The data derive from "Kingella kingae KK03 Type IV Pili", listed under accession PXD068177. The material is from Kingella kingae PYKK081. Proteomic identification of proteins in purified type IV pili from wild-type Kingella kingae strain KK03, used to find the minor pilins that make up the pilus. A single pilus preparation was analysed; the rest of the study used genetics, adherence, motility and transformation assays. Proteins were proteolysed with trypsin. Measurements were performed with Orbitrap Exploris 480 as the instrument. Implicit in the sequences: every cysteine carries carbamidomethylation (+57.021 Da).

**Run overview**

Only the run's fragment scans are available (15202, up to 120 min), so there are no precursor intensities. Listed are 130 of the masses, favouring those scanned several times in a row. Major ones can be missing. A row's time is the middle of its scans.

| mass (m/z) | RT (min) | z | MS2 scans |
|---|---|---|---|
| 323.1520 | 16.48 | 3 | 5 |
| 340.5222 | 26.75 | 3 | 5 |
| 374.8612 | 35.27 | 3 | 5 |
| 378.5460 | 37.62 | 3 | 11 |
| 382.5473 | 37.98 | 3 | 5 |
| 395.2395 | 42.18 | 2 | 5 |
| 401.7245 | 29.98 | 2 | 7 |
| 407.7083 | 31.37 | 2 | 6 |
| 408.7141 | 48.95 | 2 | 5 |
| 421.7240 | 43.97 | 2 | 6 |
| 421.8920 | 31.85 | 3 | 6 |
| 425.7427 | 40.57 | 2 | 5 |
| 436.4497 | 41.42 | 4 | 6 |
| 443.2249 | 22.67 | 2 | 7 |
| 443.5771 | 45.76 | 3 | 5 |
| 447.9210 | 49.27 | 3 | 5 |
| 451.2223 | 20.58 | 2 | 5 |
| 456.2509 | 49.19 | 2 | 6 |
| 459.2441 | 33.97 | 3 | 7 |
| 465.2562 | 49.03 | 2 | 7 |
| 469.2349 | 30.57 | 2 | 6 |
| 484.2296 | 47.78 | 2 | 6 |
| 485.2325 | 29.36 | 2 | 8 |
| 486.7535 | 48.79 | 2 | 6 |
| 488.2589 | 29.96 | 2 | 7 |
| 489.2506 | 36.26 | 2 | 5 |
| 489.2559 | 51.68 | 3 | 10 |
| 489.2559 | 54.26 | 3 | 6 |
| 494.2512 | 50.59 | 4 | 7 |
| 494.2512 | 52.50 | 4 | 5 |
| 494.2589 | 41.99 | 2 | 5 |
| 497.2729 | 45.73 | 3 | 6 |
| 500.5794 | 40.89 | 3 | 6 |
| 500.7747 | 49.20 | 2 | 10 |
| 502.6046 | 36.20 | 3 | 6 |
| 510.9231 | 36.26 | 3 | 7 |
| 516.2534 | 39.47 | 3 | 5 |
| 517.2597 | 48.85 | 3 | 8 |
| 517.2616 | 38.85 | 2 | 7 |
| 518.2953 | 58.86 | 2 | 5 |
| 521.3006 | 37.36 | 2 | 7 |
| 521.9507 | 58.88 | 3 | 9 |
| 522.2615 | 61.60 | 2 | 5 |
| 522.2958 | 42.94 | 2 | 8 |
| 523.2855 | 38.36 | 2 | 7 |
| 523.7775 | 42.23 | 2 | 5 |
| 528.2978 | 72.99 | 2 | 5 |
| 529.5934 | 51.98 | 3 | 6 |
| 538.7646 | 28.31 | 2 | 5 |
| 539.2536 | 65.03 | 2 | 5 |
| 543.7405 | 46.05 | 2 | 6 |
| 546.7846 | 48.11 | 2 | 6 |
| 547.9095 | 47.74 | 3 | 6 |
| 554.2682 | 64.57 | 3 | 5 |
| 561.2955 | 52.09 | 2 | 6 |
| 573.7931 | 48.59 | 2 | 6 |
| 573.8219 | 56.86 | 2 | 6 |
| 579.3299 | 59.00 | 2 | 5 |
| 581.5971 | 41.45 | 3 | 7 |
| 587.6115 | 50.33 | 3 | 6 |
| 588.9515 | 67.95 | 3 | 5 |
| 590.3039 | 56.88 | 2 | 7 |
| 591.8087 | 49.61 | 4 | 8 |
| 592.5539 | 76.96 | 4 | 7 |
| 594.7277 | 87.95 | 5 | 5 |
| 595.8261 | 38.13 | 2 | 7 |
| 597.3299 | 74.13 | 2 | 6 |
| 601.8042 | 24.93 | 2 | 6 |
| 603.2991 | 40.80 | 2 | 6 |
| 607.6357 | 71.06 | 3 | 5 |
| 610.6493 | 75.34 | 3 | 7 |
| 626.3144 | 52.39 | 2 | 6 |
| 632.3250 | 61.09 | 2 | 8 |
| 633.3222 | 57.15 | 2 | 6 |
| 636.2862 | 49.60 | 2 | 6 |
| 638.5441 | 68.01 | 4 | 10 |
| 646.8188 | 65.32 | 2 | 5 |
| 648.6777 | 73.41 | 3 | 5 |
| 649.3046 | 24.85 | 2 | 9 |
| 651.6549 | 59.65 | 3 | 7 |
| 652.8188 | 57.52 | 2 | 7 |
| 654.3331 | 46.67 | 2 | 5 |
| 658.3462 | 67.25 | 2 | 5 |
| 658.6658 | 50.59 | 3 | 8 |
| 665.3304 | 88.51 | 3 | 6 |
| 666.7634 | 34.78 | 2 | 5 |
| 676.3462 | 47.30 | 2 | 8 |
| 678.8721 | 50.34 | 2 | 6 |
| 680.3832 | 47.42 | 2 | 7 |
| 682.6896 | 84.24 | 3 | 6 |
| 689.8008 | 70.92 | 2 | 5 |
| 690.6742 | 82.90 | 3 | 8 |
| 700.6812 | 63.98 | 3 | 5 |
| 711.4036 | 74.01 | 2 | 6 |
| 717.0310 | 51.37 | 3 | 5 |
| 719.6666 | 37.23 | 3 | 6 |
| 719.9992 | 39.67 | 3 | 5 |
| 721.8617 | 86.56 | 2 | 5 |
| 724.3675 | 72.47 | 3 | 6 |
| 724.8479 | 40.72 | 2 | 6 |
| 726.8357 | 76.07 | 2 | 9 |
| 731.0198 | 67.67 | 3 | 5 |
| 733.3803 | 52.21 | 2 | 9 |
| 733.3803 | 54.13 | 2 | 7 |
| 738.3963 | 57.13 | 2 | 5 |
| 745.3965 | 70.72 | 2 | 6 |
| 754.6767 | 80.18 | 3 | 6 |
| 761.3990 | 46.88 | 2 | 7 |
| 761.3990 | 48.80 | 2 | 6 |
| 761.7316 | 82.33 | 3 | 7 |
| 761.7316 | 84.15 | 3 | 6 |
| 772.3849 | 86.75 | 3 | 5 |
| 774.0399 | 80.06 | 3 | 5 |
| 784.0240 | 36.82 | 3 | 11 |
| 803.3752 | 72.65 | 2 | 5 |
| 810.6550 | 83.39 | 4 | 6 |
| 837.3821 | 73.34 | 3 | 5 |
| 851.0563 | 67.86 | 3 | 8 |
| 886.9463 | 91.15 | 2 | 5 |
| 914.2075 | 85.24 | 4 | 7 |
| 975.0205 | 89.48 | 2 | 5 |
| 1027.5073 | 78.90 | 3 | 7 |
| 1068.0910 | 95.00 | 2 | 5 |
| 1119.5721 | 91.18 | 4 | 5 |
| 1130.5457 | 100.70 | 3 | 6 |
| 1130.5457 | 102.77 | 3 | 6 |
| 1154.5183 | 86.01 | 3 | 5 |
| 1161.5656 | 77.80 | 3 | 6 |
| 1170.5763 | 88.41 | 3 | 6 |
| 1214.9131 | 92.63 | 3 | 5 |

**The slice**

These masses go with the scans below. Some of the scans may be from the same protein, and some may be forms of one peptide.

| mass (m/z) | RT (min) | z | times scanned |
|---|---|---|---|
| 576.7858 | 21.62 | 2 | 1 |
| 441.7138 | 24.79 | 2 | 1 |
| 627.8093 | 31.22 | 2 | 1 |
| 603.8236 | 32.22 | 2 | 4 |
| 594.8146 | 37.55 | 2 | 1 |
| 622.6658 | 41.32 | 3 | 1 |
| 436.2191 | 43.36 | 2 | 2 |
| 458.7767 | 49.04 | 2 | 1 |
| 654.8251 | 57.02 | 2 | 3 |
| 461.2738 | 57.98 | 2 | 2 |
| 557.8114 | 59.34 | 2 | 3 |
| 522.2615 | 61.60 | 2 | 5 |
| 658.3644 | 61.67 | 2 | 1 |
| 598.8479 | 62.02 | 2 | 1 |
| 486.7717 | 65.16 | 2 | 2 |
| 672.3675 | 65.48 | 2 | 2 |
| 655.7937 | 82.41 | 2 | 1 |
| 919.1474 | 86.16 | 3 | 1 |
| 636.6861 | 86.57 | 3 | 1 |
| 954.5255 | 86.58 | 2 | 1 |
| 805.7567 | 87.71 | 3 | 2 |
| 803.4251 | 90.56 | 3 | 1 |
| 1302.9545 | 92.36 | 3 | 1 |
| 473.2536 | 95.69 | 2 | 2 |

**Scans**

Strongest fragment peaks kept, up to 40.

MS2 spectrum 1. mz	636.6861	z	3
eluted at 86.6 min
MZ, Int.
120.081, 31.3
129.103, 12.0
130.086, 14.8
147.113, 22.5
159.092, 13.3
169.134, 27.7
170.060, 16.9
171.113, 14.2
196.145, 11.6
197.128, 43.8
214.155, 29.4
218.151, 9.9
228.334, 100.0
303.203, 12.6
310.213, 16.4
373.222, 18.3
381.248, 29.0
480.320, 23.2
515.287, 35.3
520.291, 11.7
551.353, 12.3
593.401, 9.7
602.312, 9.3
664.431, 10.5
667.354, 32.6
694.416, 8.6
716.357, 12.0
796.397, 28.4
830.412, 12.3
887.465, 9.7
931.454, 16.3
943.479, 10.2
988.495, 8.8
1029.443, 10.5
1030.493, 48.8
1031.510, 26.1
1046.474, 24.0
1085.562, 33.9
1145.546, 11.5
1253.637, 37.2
Peptide call: LGIPVIAVVDTNNSPDGVK
Estimated confidence: 99%
Other contenders: none
From: Small ribosomal subunit protein uS2 (rpsB, A0AAX2J189)
Annotated peaks:
* 147.113 = y1
* 303.203 = y3
* 515.287 = y5
* 602.312 = y6
* 716.357 = y7
* 830.412 = y8
* 931.454 = y9
* 1046.474 = y10
* 1145.546 = y11
* 171.113 = b2
* 381.248 = b4
* 480.320 = b5
* 593.401 = b6
* 664.431 = b7
* 129.103 = y1-H2O
* 130.086 = y1-NH3
* 1029.443 = y10-NH3
* 310.213 = int IPV
Another precursor seems to contribute: QLSFEFFPTR, charge 2, m/z 636.32; its peaks: y3 373.222, y4 520.291, y5 667.354, y6 796.397

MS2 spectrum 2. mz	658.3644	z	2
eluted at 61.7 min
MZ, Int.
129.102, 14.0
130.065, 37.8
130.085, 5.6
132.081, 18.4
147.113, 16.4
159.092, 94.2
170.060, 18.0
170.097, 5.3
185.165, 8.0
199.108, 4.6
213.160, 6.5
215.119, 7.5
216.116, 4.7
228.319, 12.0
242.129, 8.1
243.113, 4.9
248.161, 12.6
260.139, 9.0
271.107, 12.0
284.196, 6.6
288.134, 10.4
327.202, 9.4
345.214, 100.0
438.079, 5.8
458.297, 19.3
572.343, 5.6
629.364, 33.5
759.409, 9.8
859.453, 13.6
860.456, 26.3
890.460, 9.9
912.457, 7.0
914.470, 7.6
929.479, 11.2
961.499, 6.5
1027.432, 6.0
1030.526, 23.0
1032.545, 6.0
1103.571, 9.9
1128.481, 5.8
Peptide call: VLAAASTVEAEVR
Estimated confidence: 90%
Other contenders: none
From: Large ribosomal subunit protein uL18 (rplR, A0AAX2J210)
Annotated peaks:
* 890.460 = y8
* 961.499 = y9
* 1103.571 = y11
* 213.160 = b2
* 284.196 = b3
* 185.165 = a2

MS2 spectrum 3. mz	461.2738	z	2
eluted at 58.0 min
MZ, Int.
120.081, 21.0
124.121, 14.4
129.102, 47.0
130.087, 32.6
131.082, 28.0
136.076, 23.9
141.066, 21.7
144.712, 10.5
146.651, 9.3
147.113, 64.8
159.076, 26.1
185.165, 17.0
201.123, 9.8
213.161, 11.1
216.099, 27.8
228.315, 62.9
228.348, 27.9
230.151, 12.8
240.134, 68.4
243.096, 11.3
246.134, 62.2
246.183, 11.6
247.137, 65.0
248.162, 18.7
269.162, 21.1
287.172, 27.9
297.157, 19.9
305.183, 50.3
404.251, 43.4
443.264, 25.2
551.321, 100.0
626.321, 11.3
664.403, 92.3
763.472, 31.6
Peptide call: GTVLFVGTK
Estimated confidence: 99%
Other contenders: none
From: Small ribosomal subunit protein uS2 (rpsB, A0AAX2J189)
Annotated peaks:
* 147.113 = y1
* 248.162 = y2
* 305.183 = y3
* 404.251 = y4
* 551.321 = y5
* 664.403 = y6
* 763.472 = y7
* 159.076 = b2
* 129.102 = y1-H2O
* 130.087 = y1-NH3
* 287.172 = y3-H2O
* 141.066 = b2-H2O
* 240.134 = b3-H2O
* 131.082 = a2
* 230.151 = a3
* 185.165 = int VL-CO
* 201.123 = int TV
* 213.161 = int VL
* 120.081 = F immonium

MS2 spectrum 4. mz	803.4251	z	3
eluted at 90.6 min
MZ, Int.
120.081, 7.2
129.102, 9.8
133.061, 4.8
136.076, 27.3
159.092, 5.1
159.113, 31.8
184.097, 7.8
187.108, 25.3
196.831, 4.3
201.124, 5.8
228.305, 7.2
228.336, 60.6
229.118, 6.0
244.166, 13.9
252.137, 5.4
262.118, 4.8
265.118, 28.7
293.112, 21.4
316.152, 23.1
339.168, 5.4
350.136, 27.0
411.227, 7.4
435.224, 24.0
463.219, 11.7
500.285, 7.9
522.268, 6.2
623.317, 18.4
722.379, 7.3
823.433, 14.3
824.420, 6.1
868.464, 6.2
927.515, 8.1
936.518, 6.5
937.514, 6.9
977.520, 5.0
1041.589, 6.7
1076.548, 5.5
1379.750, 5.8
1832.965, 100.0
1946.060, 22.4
Peptide call: YEGIIPALESSHALAWAVANAPK
Estimated confidence: 90%
Other contenders: none
From: Tryptophan synthase beta chain (trpB, A0AAX2J563)
Annotated peaks:
* 244.166 = y2
* 500.285 = y5
* 927.515 = y9
* 868.464 = y17^2
* 1832.965 = y18
* 1946.060 = y19
* 293.112 = b2
* 350.136 = b3
* 463.219 = b4
* 129.102 = y1-H2O
* 265.118 = a2
* 435.224 = a4
* 411.227 = int PALE
* 136.076 = Y immonium
* 159.092 = W immonium

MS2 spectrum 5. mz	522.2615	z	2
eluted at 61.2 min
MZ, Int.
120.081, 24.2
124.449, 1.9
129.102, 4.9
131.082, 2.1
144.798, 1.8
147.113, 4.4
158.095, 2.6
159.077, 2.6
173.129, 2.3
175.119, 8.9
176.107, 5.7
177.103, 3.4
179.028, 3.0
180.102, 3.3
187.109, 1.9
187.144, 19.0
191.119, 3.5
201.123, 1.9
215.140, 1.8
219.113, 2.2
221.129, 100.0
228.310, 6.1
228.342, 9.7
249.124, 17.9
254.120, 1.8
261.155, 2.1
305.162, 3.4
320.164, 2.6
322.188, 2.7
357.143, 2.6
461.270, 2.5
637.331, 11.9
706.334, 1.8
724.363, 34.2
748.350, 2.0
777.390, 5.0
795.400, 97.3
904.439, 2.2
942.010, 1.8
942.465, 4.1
Peptide call: TFASDTVFR
Estimated confidence: 99%
Other contenders: none
From: Thiol:disulfide interchange protein DsbA (dsbA, A0AAX2J485)
Annotated peaks:
* 175.119 = y1
* 322.188 = y2
* 637.331 = y5
* 724.363 = y6
* 795.400 = y7
* 942.465 = y8
* 249.124 = b2
* 320.164 = b3
* 158.095 = y1-NH3
* 305.162 = y2-NH3
* 777.390 = y7-H2O
* 221.129 = a2
* 131.082 = int AS-CO
* 159.077 = int AS
* 173.129 = int TV-CO
* 191.119 = int FA-CO
* 201.123 = int TV
* 219.113 = int FA
* 120.081 = F immonium

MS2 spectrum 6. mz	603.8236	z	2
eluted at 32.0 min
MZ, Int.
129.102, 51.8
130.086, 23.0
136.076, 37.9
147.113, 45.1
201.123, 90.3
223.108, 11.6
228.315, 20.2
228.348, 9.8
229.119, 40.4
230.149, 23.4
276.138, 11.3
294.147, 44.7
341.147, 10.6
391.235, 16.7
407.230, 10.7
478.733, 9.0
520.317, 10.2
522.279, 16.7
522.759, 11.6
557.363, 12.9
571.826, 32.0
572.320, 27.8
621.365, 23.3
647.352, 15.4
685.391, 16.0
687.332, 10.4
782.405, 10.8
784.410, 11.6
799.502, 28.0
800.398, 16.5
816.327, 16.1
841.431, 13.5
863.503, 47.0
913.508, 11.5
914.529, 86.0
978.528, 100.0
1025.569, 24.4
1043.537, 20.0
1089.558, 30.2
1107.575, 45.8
Peptide call: unidentified

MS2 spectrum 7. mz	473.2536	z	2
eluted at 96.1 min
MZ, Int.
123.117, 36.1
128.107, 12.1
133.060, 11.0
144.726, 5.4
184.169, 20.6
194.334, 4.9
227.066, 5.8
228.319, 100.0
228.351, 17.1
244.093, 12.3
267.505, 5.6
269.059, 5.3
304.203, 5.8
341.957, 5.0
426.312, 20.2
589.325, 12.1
Peptide call: none found

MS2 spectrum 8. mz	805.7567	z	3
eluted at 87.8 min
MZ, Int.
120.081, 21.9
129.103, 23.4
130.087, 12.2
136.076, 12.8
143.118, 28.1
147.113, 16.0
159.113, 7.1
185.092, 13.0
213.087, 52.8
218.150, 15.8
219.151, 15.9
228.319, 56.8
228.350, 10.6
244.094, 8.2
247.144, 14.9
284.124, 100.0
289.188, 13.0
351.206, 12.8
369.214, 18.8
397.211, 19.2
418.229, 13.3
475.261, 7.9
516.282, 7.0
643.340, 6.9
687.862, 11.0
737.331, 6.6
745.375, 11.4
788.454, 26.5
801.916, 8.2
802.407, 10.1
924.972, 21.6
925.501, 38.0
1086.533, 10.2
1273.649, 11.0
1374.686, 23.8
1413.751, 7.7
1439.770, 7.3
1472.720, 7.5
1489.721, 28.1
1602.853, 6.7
Peptide call: GLPDAIFVIDTGYQHGTLVEAAK
Estimated confidence: 99%
Other contenders: none
From: Small ribosomal subunit protein uS2 (rpsB, A0AAX2J189)
Annotated peaks:
* 147.113 = y1
* 218.150 = y2
* 289.188 = y3
* 418.229 = y4
* 788.454 = y8
* 925.501 = y9
* 1273.649 = y12
* 1374.686 = y13
* 687.862 = y13^2
* 1489.721 = y14
* 745.375 = y14^2
* 801.916 = y15^2
* 924.972 = y17^2
* 129.103 = y1-H2O
* 130.087 = y1-NH3
* 1472.720 = b14-H2O
* 143.118 = a2
* 185.092 = int PD-CO
* 213.087 = int PD
* 219.151 = int FV-CO
* 247.144 = int FV
* 284.124 = int PDA
* 397.211 = int LPDA
* 120.081 = F immonium
* 136.076 = Y immonium

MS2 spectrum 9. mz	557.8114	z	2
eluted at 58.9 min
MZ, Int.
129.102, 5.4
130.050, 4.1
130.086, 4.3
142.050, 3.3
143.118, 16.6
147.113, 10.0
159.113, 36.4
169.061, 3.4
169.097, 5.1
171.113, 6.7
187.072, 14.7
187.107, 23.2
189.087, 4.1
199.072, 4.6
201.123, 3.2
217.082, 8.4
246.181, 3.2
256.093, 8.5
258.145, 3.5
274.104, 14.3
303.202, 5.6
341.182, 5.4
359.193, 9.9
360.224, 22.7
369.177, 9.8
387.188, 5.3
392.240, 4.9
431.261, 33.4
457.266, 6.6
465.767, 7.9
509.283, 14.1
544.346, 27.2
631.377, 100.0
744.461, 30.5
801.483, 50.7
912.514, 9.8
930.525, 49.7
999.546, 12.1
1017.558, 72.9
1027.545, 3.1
Peptide call: none found

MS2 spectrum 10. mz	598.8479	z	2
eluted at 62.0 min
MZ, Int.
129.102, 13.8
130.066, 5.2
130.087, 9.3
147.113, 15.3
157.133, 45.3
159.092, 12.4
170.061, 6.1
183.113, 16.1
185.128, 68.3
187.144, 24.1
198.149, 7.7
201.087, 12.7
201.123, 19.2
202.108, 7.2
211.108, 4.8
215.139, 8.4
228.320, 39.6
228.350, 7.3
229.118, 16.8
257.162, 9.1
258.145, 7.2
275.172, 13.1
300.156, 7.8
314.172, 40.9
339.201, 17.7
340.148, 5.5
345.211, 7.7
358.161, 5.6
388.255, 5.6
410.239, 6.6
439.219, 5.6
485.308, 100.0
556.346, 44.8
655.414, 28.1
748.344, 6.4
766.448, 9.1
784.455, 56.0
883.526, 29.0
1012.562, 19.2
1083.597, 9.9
Peptide call: LAEVEVAPLQK
Estimated confidence: 99%
Other contenders: none
From: Thiol:disulfide interchange protein DsbA (dsbA, A0AAX2J485)
Annotated peaks:
* 147.113 = y1
* 275.172 = y2
* 388.255 = y3
* 485.308 = y4
* 556.346 = y5
* 655.414 = y6
* 784.455 = y7
* 883.526 = y8
* 1012.562 = y9
* 1083.597 = y10
* 185.128 = b2
* 314.172 = b3
* 129.102 = y1-H2O
* 130.087 = y1-NH3
* 257.162 = y2-H2O
* 258.145 = y2-NH3
* 766.448 = y7-H2O
* 157.133 = a2
* 201.087 = int AE
* 201.123 = int EV-CO
* 211.108 = int EV-H2O
* 229.118 = int EV
* 300.156 = int AEV
* 339.201 = int PLQ
* 340.148 = int EVE-H2O
* 358.161 = int EVE
* 410.239 = int APLQ

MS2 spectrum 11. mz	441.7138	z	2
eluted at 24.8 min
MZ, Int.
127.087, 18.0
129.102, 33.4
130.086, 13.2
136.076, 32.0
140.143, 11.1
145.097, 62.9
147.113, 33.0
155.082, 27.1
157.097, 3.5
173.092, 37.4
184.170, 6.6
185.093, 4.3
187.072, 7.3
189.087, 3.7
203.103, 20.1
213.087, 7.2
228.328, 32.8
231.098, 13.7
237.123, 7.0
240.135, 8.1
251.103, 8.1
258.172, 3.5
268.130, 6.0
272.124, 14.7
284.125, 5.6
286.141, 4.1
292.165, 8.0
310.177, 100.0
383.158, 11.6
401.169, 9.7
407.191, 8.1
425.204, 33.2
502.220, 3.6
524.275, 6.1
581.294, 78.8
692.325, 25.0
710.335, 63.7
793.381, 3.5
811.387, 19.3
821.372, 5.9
Peptide call: ATEGVDYK
Estimated confidence: 99%
Other contenders: none
From: Thiol:disulfide interchange protein DsbA (dsbA, A0AAX2J485)
Annotated peaks:
* 147.113 = y1
* 310.177 = y2
* 425.204 = y3
* 524.275 = y4
* 581.294 = y5
* 710.335 = y6
* 811.387 = y7
* 173.092 = b2
* 129.102 = y1-H2O
* 130.086 = y1-NH3
* 292.165 = y2-H2O
* 407.191 = y3-H2O
* 692.325 = y6-H2O
* 793.381 = y7-H2O
* 155.082 = b2-H2O
* 284.125 = b3-H2O
* 145.097 = a2
* 157.097 = int GV
* 187.072 = int EG
* 203.103 = int TE-CO
* 213.087 = int TE-H2O
* 231.098 = int TE
* 268.130 = int EGV-H2O
* 272.124 = int GVD
* 286.141 = int EGV
* 401.169 = int EGVD
* 136.076 = Y immonium

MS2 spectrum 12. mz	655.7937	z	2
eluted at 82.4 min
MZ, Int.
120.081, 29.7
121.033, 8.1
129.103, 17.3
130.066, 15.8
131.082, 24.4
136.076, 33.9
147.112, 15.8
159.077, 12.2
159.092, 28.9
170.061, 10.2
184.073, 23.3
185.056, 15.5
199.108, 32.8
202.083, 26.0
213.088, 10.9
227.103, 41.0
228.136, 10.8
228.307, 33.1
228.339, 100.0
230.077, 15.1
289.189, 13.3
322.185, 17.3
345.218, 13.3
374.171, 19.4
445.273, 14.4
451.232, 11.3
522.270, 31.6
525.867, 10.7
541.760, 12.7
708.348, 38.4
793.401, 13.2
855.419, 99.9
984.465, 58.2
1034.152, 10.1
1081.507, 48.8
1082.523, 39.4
Peptide call: NDPEFWAEFR
Estimated confidence: 99%
Other contenders: none
From: Tryptophan synthase beta chain (trpB, A0AAX2J563)
Annotated peaks:
* 322.185 = y2
* 451.232 = y3
* 522.270 = y4
* 708.348 = y5
* 855.419 = y6
* 984.465 = y7
* 1081.507 = y8
* 230.077 = b2
* 202.083 = a2
* 199.108 = int PE-CO
* 213.088 = int DP
* 227.103 = int PE
* 374.171 = int PEF
* 120.081 = F immonium
* 159.092 = W immonium

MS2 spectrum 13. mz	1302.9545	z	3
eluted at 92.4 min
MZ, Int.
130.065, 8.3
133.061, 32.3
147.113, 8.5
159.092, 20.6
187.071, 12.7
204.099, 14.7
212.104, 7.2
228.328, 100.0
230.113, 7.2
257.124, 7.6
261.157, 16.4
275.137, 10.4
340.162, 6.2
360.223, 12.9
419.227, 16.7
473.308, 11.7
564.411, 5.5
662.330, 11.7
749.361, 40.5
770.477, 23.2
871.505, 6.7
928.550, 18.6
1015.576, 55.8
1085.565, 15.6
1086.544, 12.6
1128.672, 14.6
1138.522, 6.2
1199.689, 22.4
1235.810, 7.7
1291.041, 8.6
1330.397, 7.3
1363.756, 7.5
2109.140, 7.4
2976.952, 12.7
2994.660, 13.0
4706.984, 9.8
Peptide call: VQAAFDSFSNATQATQMESWTDQYAISGTPTVIVGGK
Estimated confidence: 90%
Other contenders: none
From: Thiol:disulfide interchange protein DsbA (dsbA, A0AAX2J485)
Annotated peaks:
* 147.113 = y1
* 261.157 = y3
* 360.223 = y4
* 473.308 = y5
* 770.477 = y8
* 928.550 = y10
* 1015.576 = y11
* 1128.672 = y12
* 1199.689 = y13
* 1138.522 = b11
* 159.092 = W immonium

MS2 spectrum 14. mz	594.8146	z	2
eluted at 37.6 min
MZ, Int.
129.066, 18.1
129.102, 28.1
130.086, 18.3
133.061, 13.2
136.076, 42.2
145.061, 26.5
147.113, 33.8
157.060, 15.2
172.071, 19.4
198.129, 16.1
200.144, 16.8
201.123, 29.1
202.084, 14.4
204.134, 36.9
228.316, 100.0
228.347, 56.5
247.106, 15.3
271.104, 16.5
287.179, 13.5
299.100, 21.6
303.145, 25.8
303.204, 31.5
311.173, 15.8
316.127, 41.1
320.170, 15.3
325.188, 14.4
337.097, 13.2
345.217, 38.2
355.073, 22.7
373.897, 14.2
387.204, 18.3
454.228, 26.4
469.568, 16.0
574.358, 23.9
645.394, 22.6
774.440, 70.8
Peptide call: SGGNVEAATVVGK
Estimated confidence: 99%
Other contenders: none
From: Large ribosomal subunit protein uL18 (rplR, A0AAX2J210)
Annotated peaks:
* 147.113 = y1
* 204.134 = y2
* 303.204 = y3
* 574.358 = y6
* 645.394 = y7
* 774.440 = y8
* 145.061 = b2
* 202.084 = b3
* 316.127 = b4
* 129.102 = y1-H2O
* 130.086 = y1-NH3
* 299.100 = b4-NH3

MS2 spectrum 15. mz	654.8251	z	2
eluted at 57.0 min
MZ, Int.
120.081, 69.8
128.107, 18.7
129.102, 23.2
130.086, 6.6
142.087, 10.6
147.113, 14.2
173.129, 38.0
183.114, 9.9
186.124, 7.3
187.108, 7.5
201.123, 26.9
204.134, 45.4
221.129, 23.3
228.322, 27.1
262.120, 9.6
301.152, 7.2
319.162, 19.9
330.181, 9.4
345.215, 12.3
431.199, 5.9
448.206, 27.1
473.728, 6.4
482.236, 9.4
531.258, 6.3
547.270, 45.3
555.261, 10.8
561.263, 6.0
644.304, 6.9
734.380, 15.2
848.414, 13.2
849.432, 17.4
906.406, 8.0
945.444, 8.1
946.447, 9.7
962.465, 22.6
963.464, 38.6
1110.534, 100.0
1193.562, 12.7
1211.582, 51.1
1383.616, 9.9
Peptide call: none found

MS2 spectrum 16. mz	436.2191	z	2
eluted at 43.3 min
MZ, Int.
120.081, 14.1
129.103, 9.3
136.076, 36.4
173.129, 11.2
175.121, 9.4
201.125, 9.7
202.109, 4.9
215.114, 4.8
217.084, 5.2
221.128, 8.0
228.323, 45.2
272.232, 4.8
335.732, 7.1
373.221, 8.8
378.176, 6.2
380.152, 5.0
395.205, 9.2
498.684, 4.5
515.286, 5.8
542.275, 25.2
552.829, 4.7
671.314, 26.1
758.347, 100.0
Peptide call: ISEFYGR
Estimated confidence: 99%
Other contenders: none
From: Protein-lysine myristoyltransferase RtxC (rtxC, A1YKW8)
Annotated peaks:
* 175.121 = y1
* 395.205 = y3
* 542.275 = y4
* 671.314 = y5
* 758.347 = y6
* 201.125 = b2
* 215.114 = y2-NH3
* 378.176 = y3-NH3
* 173.129 = a2
* 217.084 = int SE
* 120.081 = F immonium
* 136.076 = Y immonium

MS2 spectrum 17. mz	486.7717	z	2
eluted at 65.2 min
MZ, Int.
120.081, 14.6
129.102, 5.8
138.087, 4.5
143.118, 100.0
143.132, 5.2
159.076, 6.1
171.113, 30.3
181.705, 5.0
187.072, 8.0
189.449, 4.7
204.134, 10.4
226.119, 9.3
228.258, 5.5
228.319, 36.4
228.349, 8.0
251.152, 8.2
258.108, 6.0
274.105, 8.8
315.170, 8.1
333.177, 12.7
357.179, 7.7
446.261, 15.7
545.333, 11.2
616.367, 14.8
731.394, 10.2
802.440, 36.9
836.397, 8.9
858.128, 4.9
Peptide call: GIADAVLEGK
Estimated confidence: 99%
Other contenders: none
From: Small ribosomal subunit protein uS2 (rpsB, A0AAX2J189)
Annotated peaks:
* 204.134 = y2
* 333.177 = y3
* 446.261 = y4
* 545.333 = y5
* 616.367 = y6
* 731.394 = y7
* 171.113 = b2
* 357.179 = b4
* 129.102 = y1-H2O
* 315.170 = y3-H2O
* 143.118 = a2
* 159.076 = int AD-CO
* 187.072 = int AD
* 258.108 = int ADA

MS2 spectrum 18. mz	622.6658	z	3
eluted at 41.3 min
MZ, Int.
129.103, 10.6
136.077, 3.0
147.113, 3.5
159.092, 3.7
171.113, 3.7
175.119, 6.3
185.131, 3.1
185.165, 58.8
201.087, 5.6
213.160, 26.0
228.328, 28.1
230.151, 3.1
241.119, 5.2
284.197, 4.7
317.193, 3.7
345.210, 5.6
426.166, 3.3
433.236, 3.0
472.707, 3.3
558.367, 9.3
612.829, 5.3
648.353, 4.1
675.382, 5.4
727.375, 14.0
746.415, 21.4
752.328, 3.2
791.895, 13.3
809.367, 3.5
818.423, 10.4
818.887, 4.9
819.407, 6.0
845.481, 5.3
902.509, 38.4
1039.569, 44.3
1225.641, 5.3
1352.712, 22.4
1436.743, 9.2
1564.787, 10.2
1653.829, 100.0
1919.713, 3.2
Peptide call: VIAETGAGQHGVASATVAAR
Estimated confidence: 99%
Other contenders: none
From: Tryptophan synthase beta chain (trpB, A0AAX2J563)
Annotated peaks:
* 175.119 = y1
* 317.193 = y3
* 675.382 = y7
* 746.415 = y8
* 845.481 = y9
* 902.509 = y10
* 1039.569 = y11
* 612.829 = y13^2
* 648.353 = y14^2
* 1352.712 = y15
* 727.375 = y16^2
* 791.895 = y17^2
* 1653.829 = y18
* 213.160 = b2
* 284.197 = b3
* 1436.743 = y16-NH3
* 1564.787 = y17-H2O
* 818.423 = y18-H2O^2
* 185.165 = a2
* 171.113 = int VA
* 201.087 = int AE

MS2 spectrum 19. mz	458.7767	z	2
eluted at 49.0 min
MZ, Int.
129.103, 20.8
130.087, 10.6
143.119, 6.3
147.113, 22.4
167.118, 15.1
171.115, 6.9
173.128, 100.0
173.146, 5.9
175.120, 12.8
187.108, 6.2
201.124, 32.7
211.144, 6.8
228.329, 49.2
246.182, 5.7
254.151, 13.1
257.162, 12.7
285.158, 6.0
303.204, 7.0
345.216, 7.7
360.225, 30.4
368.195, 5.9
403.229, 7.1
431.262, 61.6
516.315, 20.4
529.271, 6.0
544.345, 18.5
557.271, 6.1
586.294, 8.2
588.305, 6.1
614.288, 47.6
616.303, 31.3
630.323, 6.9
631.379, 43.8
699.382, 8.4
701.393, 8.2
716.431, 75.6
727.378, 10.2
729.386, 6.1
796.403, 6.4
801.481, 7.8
Peptide call: TVTVLVER
Estimated confidence: 90%
Other contenders: none
From: Small ribosomal subunit protein uS17 (rpsQ, A0AAX2J282)
Annotated peaks:
* 175.120 = y1
* 403.229 = y3
* 516.315 = y4
* 716.431 = y6
* 201.124 = b2
* 173.128 = a2

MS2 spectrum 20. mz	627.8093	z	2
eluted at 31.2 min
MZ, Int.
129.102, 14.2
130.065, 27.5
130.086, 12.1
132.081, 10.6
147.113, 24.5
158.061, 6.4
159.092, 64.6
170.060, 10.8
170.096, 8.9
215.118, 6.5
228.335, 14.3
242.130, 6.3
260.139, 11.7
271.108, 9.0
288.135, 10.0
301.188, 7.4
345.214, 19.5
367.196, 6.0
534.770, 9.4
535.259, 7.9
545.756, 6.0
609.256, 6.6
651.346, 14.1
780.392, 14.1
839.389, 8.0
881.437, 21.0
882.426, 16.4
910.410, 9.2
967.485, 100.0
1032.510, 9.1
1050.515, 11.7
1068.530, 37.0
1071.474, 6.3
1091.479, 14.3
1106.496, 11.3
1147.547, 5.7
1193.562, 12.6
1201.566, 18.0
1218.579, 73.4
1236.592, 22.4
Peptide call: no reliable match

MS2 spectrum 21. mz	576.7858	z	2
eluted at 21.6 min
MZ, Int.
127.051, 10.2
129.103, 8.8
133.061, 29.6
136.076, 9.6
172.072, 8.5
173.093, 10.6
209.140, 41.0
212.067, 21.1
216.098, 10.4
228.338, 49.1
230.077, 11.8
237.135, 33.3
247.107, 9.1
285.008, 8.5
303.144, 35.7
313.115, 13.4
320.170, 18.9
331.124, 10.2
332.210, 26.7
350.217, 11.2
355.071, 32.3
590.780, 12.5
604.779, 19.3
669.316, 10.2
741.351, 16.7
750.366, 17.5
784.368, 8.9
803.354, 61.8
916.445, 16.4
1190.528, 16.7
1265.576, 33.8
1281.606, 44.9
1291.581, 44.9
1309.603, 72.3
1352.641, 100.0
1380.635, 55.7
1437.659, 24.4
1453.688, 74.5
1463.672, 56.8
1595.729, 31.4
Peptide call: HVIPGNDDSAK
Estimated confidence: 60%
Other contenders: none
From: Small ribosomal subunit protein uS2 (rpsB, A0AAX2J189), if the peptide is right
Annotated peaks:
* 803.354 = y8
* 916.445 = y9
* 237.135 = b2
* 350.217 = b3
* 129.103 = y1-H2O
* 332.210 = b3-H2O
* 209.140 = a2

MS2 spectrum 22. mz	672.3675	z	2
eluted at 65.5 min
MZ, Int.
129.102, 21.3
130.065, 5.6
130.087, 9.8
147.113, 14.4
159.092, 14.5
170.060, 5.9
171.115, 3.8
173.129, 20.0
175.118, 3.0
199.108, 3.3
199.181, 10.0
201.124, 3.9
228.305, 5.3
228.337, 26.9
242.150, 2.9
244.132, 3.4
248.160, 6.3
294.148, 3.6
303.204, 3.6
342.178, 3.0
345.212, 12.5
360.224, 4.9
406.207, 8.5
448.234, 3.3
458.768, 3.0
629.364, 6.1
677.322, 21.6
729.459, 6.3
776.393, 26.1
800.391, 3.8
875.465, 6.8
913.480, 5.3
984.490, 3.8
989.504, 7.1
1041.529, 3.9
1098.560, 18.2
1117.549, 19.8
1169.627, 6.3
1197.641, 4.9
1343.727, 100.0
Peptide call: LLGANVVGVDSGSR
Estimated confidence: 99%
Other contenders: none
From: Tryptophan synthase beta chain (trpB, A0AAX2J563)
Annotated peaks:
* 175.118 = y1
* 406.207 = y4
* 677.322 = y7
* 776.393 = y8
* 875.465 = y9
* 989.504 = y10
* 1117.549 = y12
* 1169.627 = b13
* 199.181 = a2
* 1343.727 = p
* 242.150 = int LGA
* 342.178 = int GANV

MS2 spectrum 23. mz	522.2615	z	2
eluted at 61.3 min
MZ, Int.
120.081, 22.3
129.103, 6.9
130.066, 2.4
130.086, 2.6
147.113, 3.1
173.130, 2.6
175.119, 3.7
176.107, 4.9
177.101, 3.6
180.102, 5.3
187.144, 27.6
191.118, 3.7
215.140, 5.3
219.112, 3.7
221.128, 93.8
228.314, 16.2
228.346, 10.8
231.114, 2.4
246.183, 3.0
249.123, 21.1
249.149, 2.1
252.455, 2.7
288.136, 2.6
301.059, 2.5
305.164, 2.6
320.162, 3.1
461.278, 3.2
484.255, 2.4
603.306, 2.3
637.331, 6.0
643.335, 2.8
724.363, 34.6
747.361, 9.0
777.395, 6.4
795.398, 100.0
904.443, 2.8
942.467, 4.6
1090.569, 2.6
Same precursor as scan 5 and at about the same time. Recurring here: scan 5's b2, b3, y1, y5, y6, y7 and y8.
Peptide call: TFASDTVFR
Estimated confidence: 99%
Other contenders: none
From: Thiol:disulfide interchange protein DsbA (dsbA, A0AAX2J485)
Annotated peaks:
* 175.119 = y1
* 637.331 = y5
* 724.363 = y6
* 795.398 = y7
* 942.467 = y8
* 249.123 = b2
* 320.162 = b3
* 305.164 = y2-NH3
* 777.395 = y7-H2O
* 231.114 = b2-H2O
* 221.128 = a2
* 191.118 = int FA-CO
* 219.112 = int FA
* 120.081 = F immonium

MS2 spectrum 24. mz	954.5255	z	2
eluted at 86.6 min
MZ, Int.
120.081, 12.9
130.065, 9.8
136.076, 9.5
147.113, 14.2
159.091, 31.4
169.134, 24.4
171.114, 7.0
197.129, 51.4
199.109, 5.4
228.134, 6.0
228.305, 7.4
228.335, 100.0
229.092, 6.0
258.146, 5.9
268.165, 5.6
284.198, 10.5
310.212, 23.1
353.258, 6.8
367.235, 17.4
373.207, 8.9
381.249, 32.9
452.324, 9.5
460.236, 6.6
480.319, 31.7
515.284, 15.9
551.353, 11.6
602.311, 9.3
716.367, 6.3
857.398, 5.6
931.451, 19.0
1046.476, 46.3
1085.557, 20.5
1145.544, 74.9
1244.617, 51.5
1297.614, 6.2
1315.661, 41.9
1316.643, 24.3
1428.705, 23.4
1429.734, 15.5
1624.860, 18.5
The same neutral mass as scan 1, in a different charge state and at about the same time. Shared peaks include that scan's b5, y1, y5, y6, y7, y9, y10 and y11.
Peptide call: LGIPVIAVVDTNNSPDGVK
Estimated confidence: 99%
Other contenders: none
From: Small ribosomal subunit protein uS2 (rpsB, A0AAX2J189)
Annotated peaks:
* 147.113 = y1
* 515.284 = y5
* 602.311 = y6
* 716.367 = y7
* 931.451 = y9
* 1046.476 = y10
* 1145.544 = y11
* 1244.617 = y12
* 1315.661 = y13
* 1624.860 = y16
* 171.114 = b2
* 284.198 = b3
* 381.249 = b4
* 480.319 = b5
* 353.258 = a4
* 452.324 = a5
* 169.134 = int PV-CO
* 197.129 = int PV
* 229.092 = int NN
* 268.165 = int GIP
* 310.212 = int IPV
* 367.235 = int GIPV

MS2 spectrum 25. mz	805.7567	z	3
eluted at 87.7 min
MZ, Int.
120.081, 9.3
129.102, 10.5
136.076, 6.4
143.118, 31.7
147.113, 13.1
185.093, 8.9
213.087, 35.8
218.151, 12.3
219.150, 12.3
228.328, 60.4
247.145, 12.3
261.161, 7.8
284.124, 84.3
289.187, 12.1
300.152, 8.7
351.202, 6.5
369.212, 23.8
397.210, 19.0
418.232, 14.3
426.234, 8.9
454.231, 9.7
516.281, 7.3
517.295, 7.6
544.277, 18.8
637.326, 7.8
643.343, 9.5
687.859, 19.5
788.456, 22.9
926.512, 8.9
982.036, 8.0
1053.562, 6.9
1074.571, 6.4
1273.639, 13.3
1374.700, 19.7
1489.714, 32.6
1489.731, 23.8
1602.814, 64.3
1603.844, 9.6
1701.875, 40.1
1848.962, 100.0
The same precursor as scan 8 and at about the same time. Shared peaks include that scan's y2, y3, y4, y8, y12, y13, y13^2 and y14.
Peptide call: GLPDAIFVIDTGYQHGTLVEAAK
Estimated confidence: 99%
Other contenders: none
From: Small ribosomal subunit protein uS2 (rpsB, A0AAX2J189)
Annotated peaks:
* 147.113 = y1
* 218.151 = y2
* 289.187 = y3
* 418.232 = y4
* 517.295 = y5
* 788.456 = y8
* 1053.562 = y10
* 1273.639 = y12
* 637.326 = y12^2
* 1374.700 = y13
* 687.859 = y13^2
* 1489.731 = y14
* 1602.814 = y15
* 1701.875 = y16
* 1848.962 = y17
* 1074.571 = y20^2
* 454.231 = b5
* 129.102 = y1-H2O
* 143.118 = a2
* 426.234 = a5
* 185.093 = int PD-CO
* 213.087 = int PD
* 219.150 = int FV-CO
* 247.145 = int FV
* 261.161 = int IF
* 284.124 = int PDA
* 397.210 = int LPDA
* 544.277 = int PDAIF
* 643.343 = int PDAIFV
* 120.081 = F immonium
* 136.076 = Y immonium

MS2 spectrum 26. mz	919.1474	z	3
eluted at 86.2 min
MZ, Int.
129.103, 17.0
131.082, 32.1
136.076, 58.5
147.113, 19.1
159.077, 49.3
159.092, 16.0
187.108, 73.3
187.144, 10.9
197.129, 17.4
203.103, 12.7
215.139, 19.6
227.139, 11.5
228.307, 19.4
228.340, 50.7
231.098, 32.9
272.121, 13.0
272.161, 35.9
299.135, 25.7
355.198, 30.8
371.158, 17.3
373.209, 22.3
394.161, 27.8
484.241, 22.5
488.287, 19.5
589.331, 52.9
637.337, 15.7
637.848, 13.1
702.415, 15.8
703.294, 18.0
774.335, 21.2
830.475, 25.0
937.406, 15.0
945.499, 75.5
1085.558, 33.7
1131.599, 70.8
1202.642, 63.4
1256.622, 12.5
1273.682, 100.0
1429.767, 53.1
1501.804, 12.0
Peptide call: YEGIIPALESSHALAWAVANAPKMSK via the M+1 peak
Estimated confidence: 35%
Other contenders: none
From: Tryptophan synthase beta chain (trpB, A0AAX2J563), if the peptide is right
Annotated peaks:
* 147.113 = y1
* 1202.642 = y11
* 1273.682 = y12
* 637.337 = y12^2
* 1131.599 = b22^2
* 129.103 = y1-H2O
* 136.076 = Y immonium
* 159.092 = W immonium

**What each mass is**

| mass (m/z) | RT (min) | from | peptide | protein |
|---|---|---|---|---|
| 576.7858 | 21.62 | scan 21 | HVIPGNDDSAK (uncertain) | rpsB, if the peptide is right |
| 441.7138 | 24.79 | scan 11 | ATEGVDYK | dsbA |
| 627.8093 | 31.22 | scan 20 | unassigned | - |
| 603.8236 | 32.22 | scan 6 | unassigned | - |
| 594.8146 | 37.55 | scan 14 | SGGNVEAATVVGK | rplR |
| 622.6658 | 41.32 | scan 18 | VIAETGAGQHGVASATVAAR | trpB |
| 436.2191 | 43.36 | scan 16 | ISEFYGR | rtxC |
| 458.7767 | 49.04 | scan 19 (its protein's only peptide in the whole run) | TVTVLVER | rpsQ (rests on one peptide) |
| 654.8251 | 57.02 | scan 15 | unassigned | - |
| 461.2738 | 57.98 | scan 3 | GTVLFVGTK | rpsB |
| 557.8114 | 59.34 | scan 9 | unassigned | - |
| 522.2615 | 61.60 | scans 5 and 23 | TFASDTVFR | dsbA |
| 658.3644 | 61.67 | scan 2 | VLAAASTVEAEVR | rplR |
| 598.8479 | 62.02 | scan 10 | LAEVEVAPLQK | dsbA |
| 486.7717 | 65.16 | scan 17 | GIADAVLEGK | rpsB |
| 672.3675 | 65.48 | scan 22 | LLGANVVGVDSGSR | trpB |
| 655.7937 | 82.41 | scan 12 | NDPEFWAEFR | trpB |
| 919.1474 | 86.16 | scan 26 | YEGIIPALESSHALAWAVANAPKMSK via the M+1 peak (only a guess) | trpB, if the peptide is right |
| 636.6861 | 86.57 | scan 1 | LGIPVIAVVDTNNSPDGVK | rpsB |
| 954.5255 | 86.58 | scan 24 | LGIPVIAVVDTNNSPDGVK | rpsB |
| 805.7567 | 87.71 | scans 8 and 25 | GLPDAIFVIDTGYQHGTLVEAAK | rpsB |
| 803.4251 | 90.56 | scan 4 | YEGIIPALESSHALAWAVANAPK | trpB |
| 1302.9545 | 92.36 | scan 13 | VQAAFDSFSNATQATQMESWTDQYAISGTPTVIVGGK | dsbA |
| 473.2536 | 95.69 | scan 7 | unassigned | - |

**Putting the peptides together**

- Scans 1, 3, 8, 17, 24 and 25: 4 peptides of Small ribosomal subunit protein uS2 (rpsB, A0AAX2J189). These scans cover residues 65-73, 156-197 and 216-225 of its 241 residues. Scan 21 may belong here too.
- Scans 2 and 14: 2 peptides of Large ribosomal subunit protein uL18 (rplR, A0AAX2J210). These scans cover residues 47-59 and 64-76 of its 117 residues.
- Scans 4, 12, 18 and 22: 4 peptides of Tryptophan synthase beta chain (trpB, A0AAX2J563). These scans cover residues 42-51, 112-131, 157-170 and 349-371 of its 401 residues. Scan 26 may belong here too.
- Scans 5, 10, 11, 13 and 23: 4 peptides of Thiol:disulfide interchange protein DsbA (dsbA, A0AAX2J485). These scans cover residues 23-41, 70-78 and 144-180 of its 234 residues.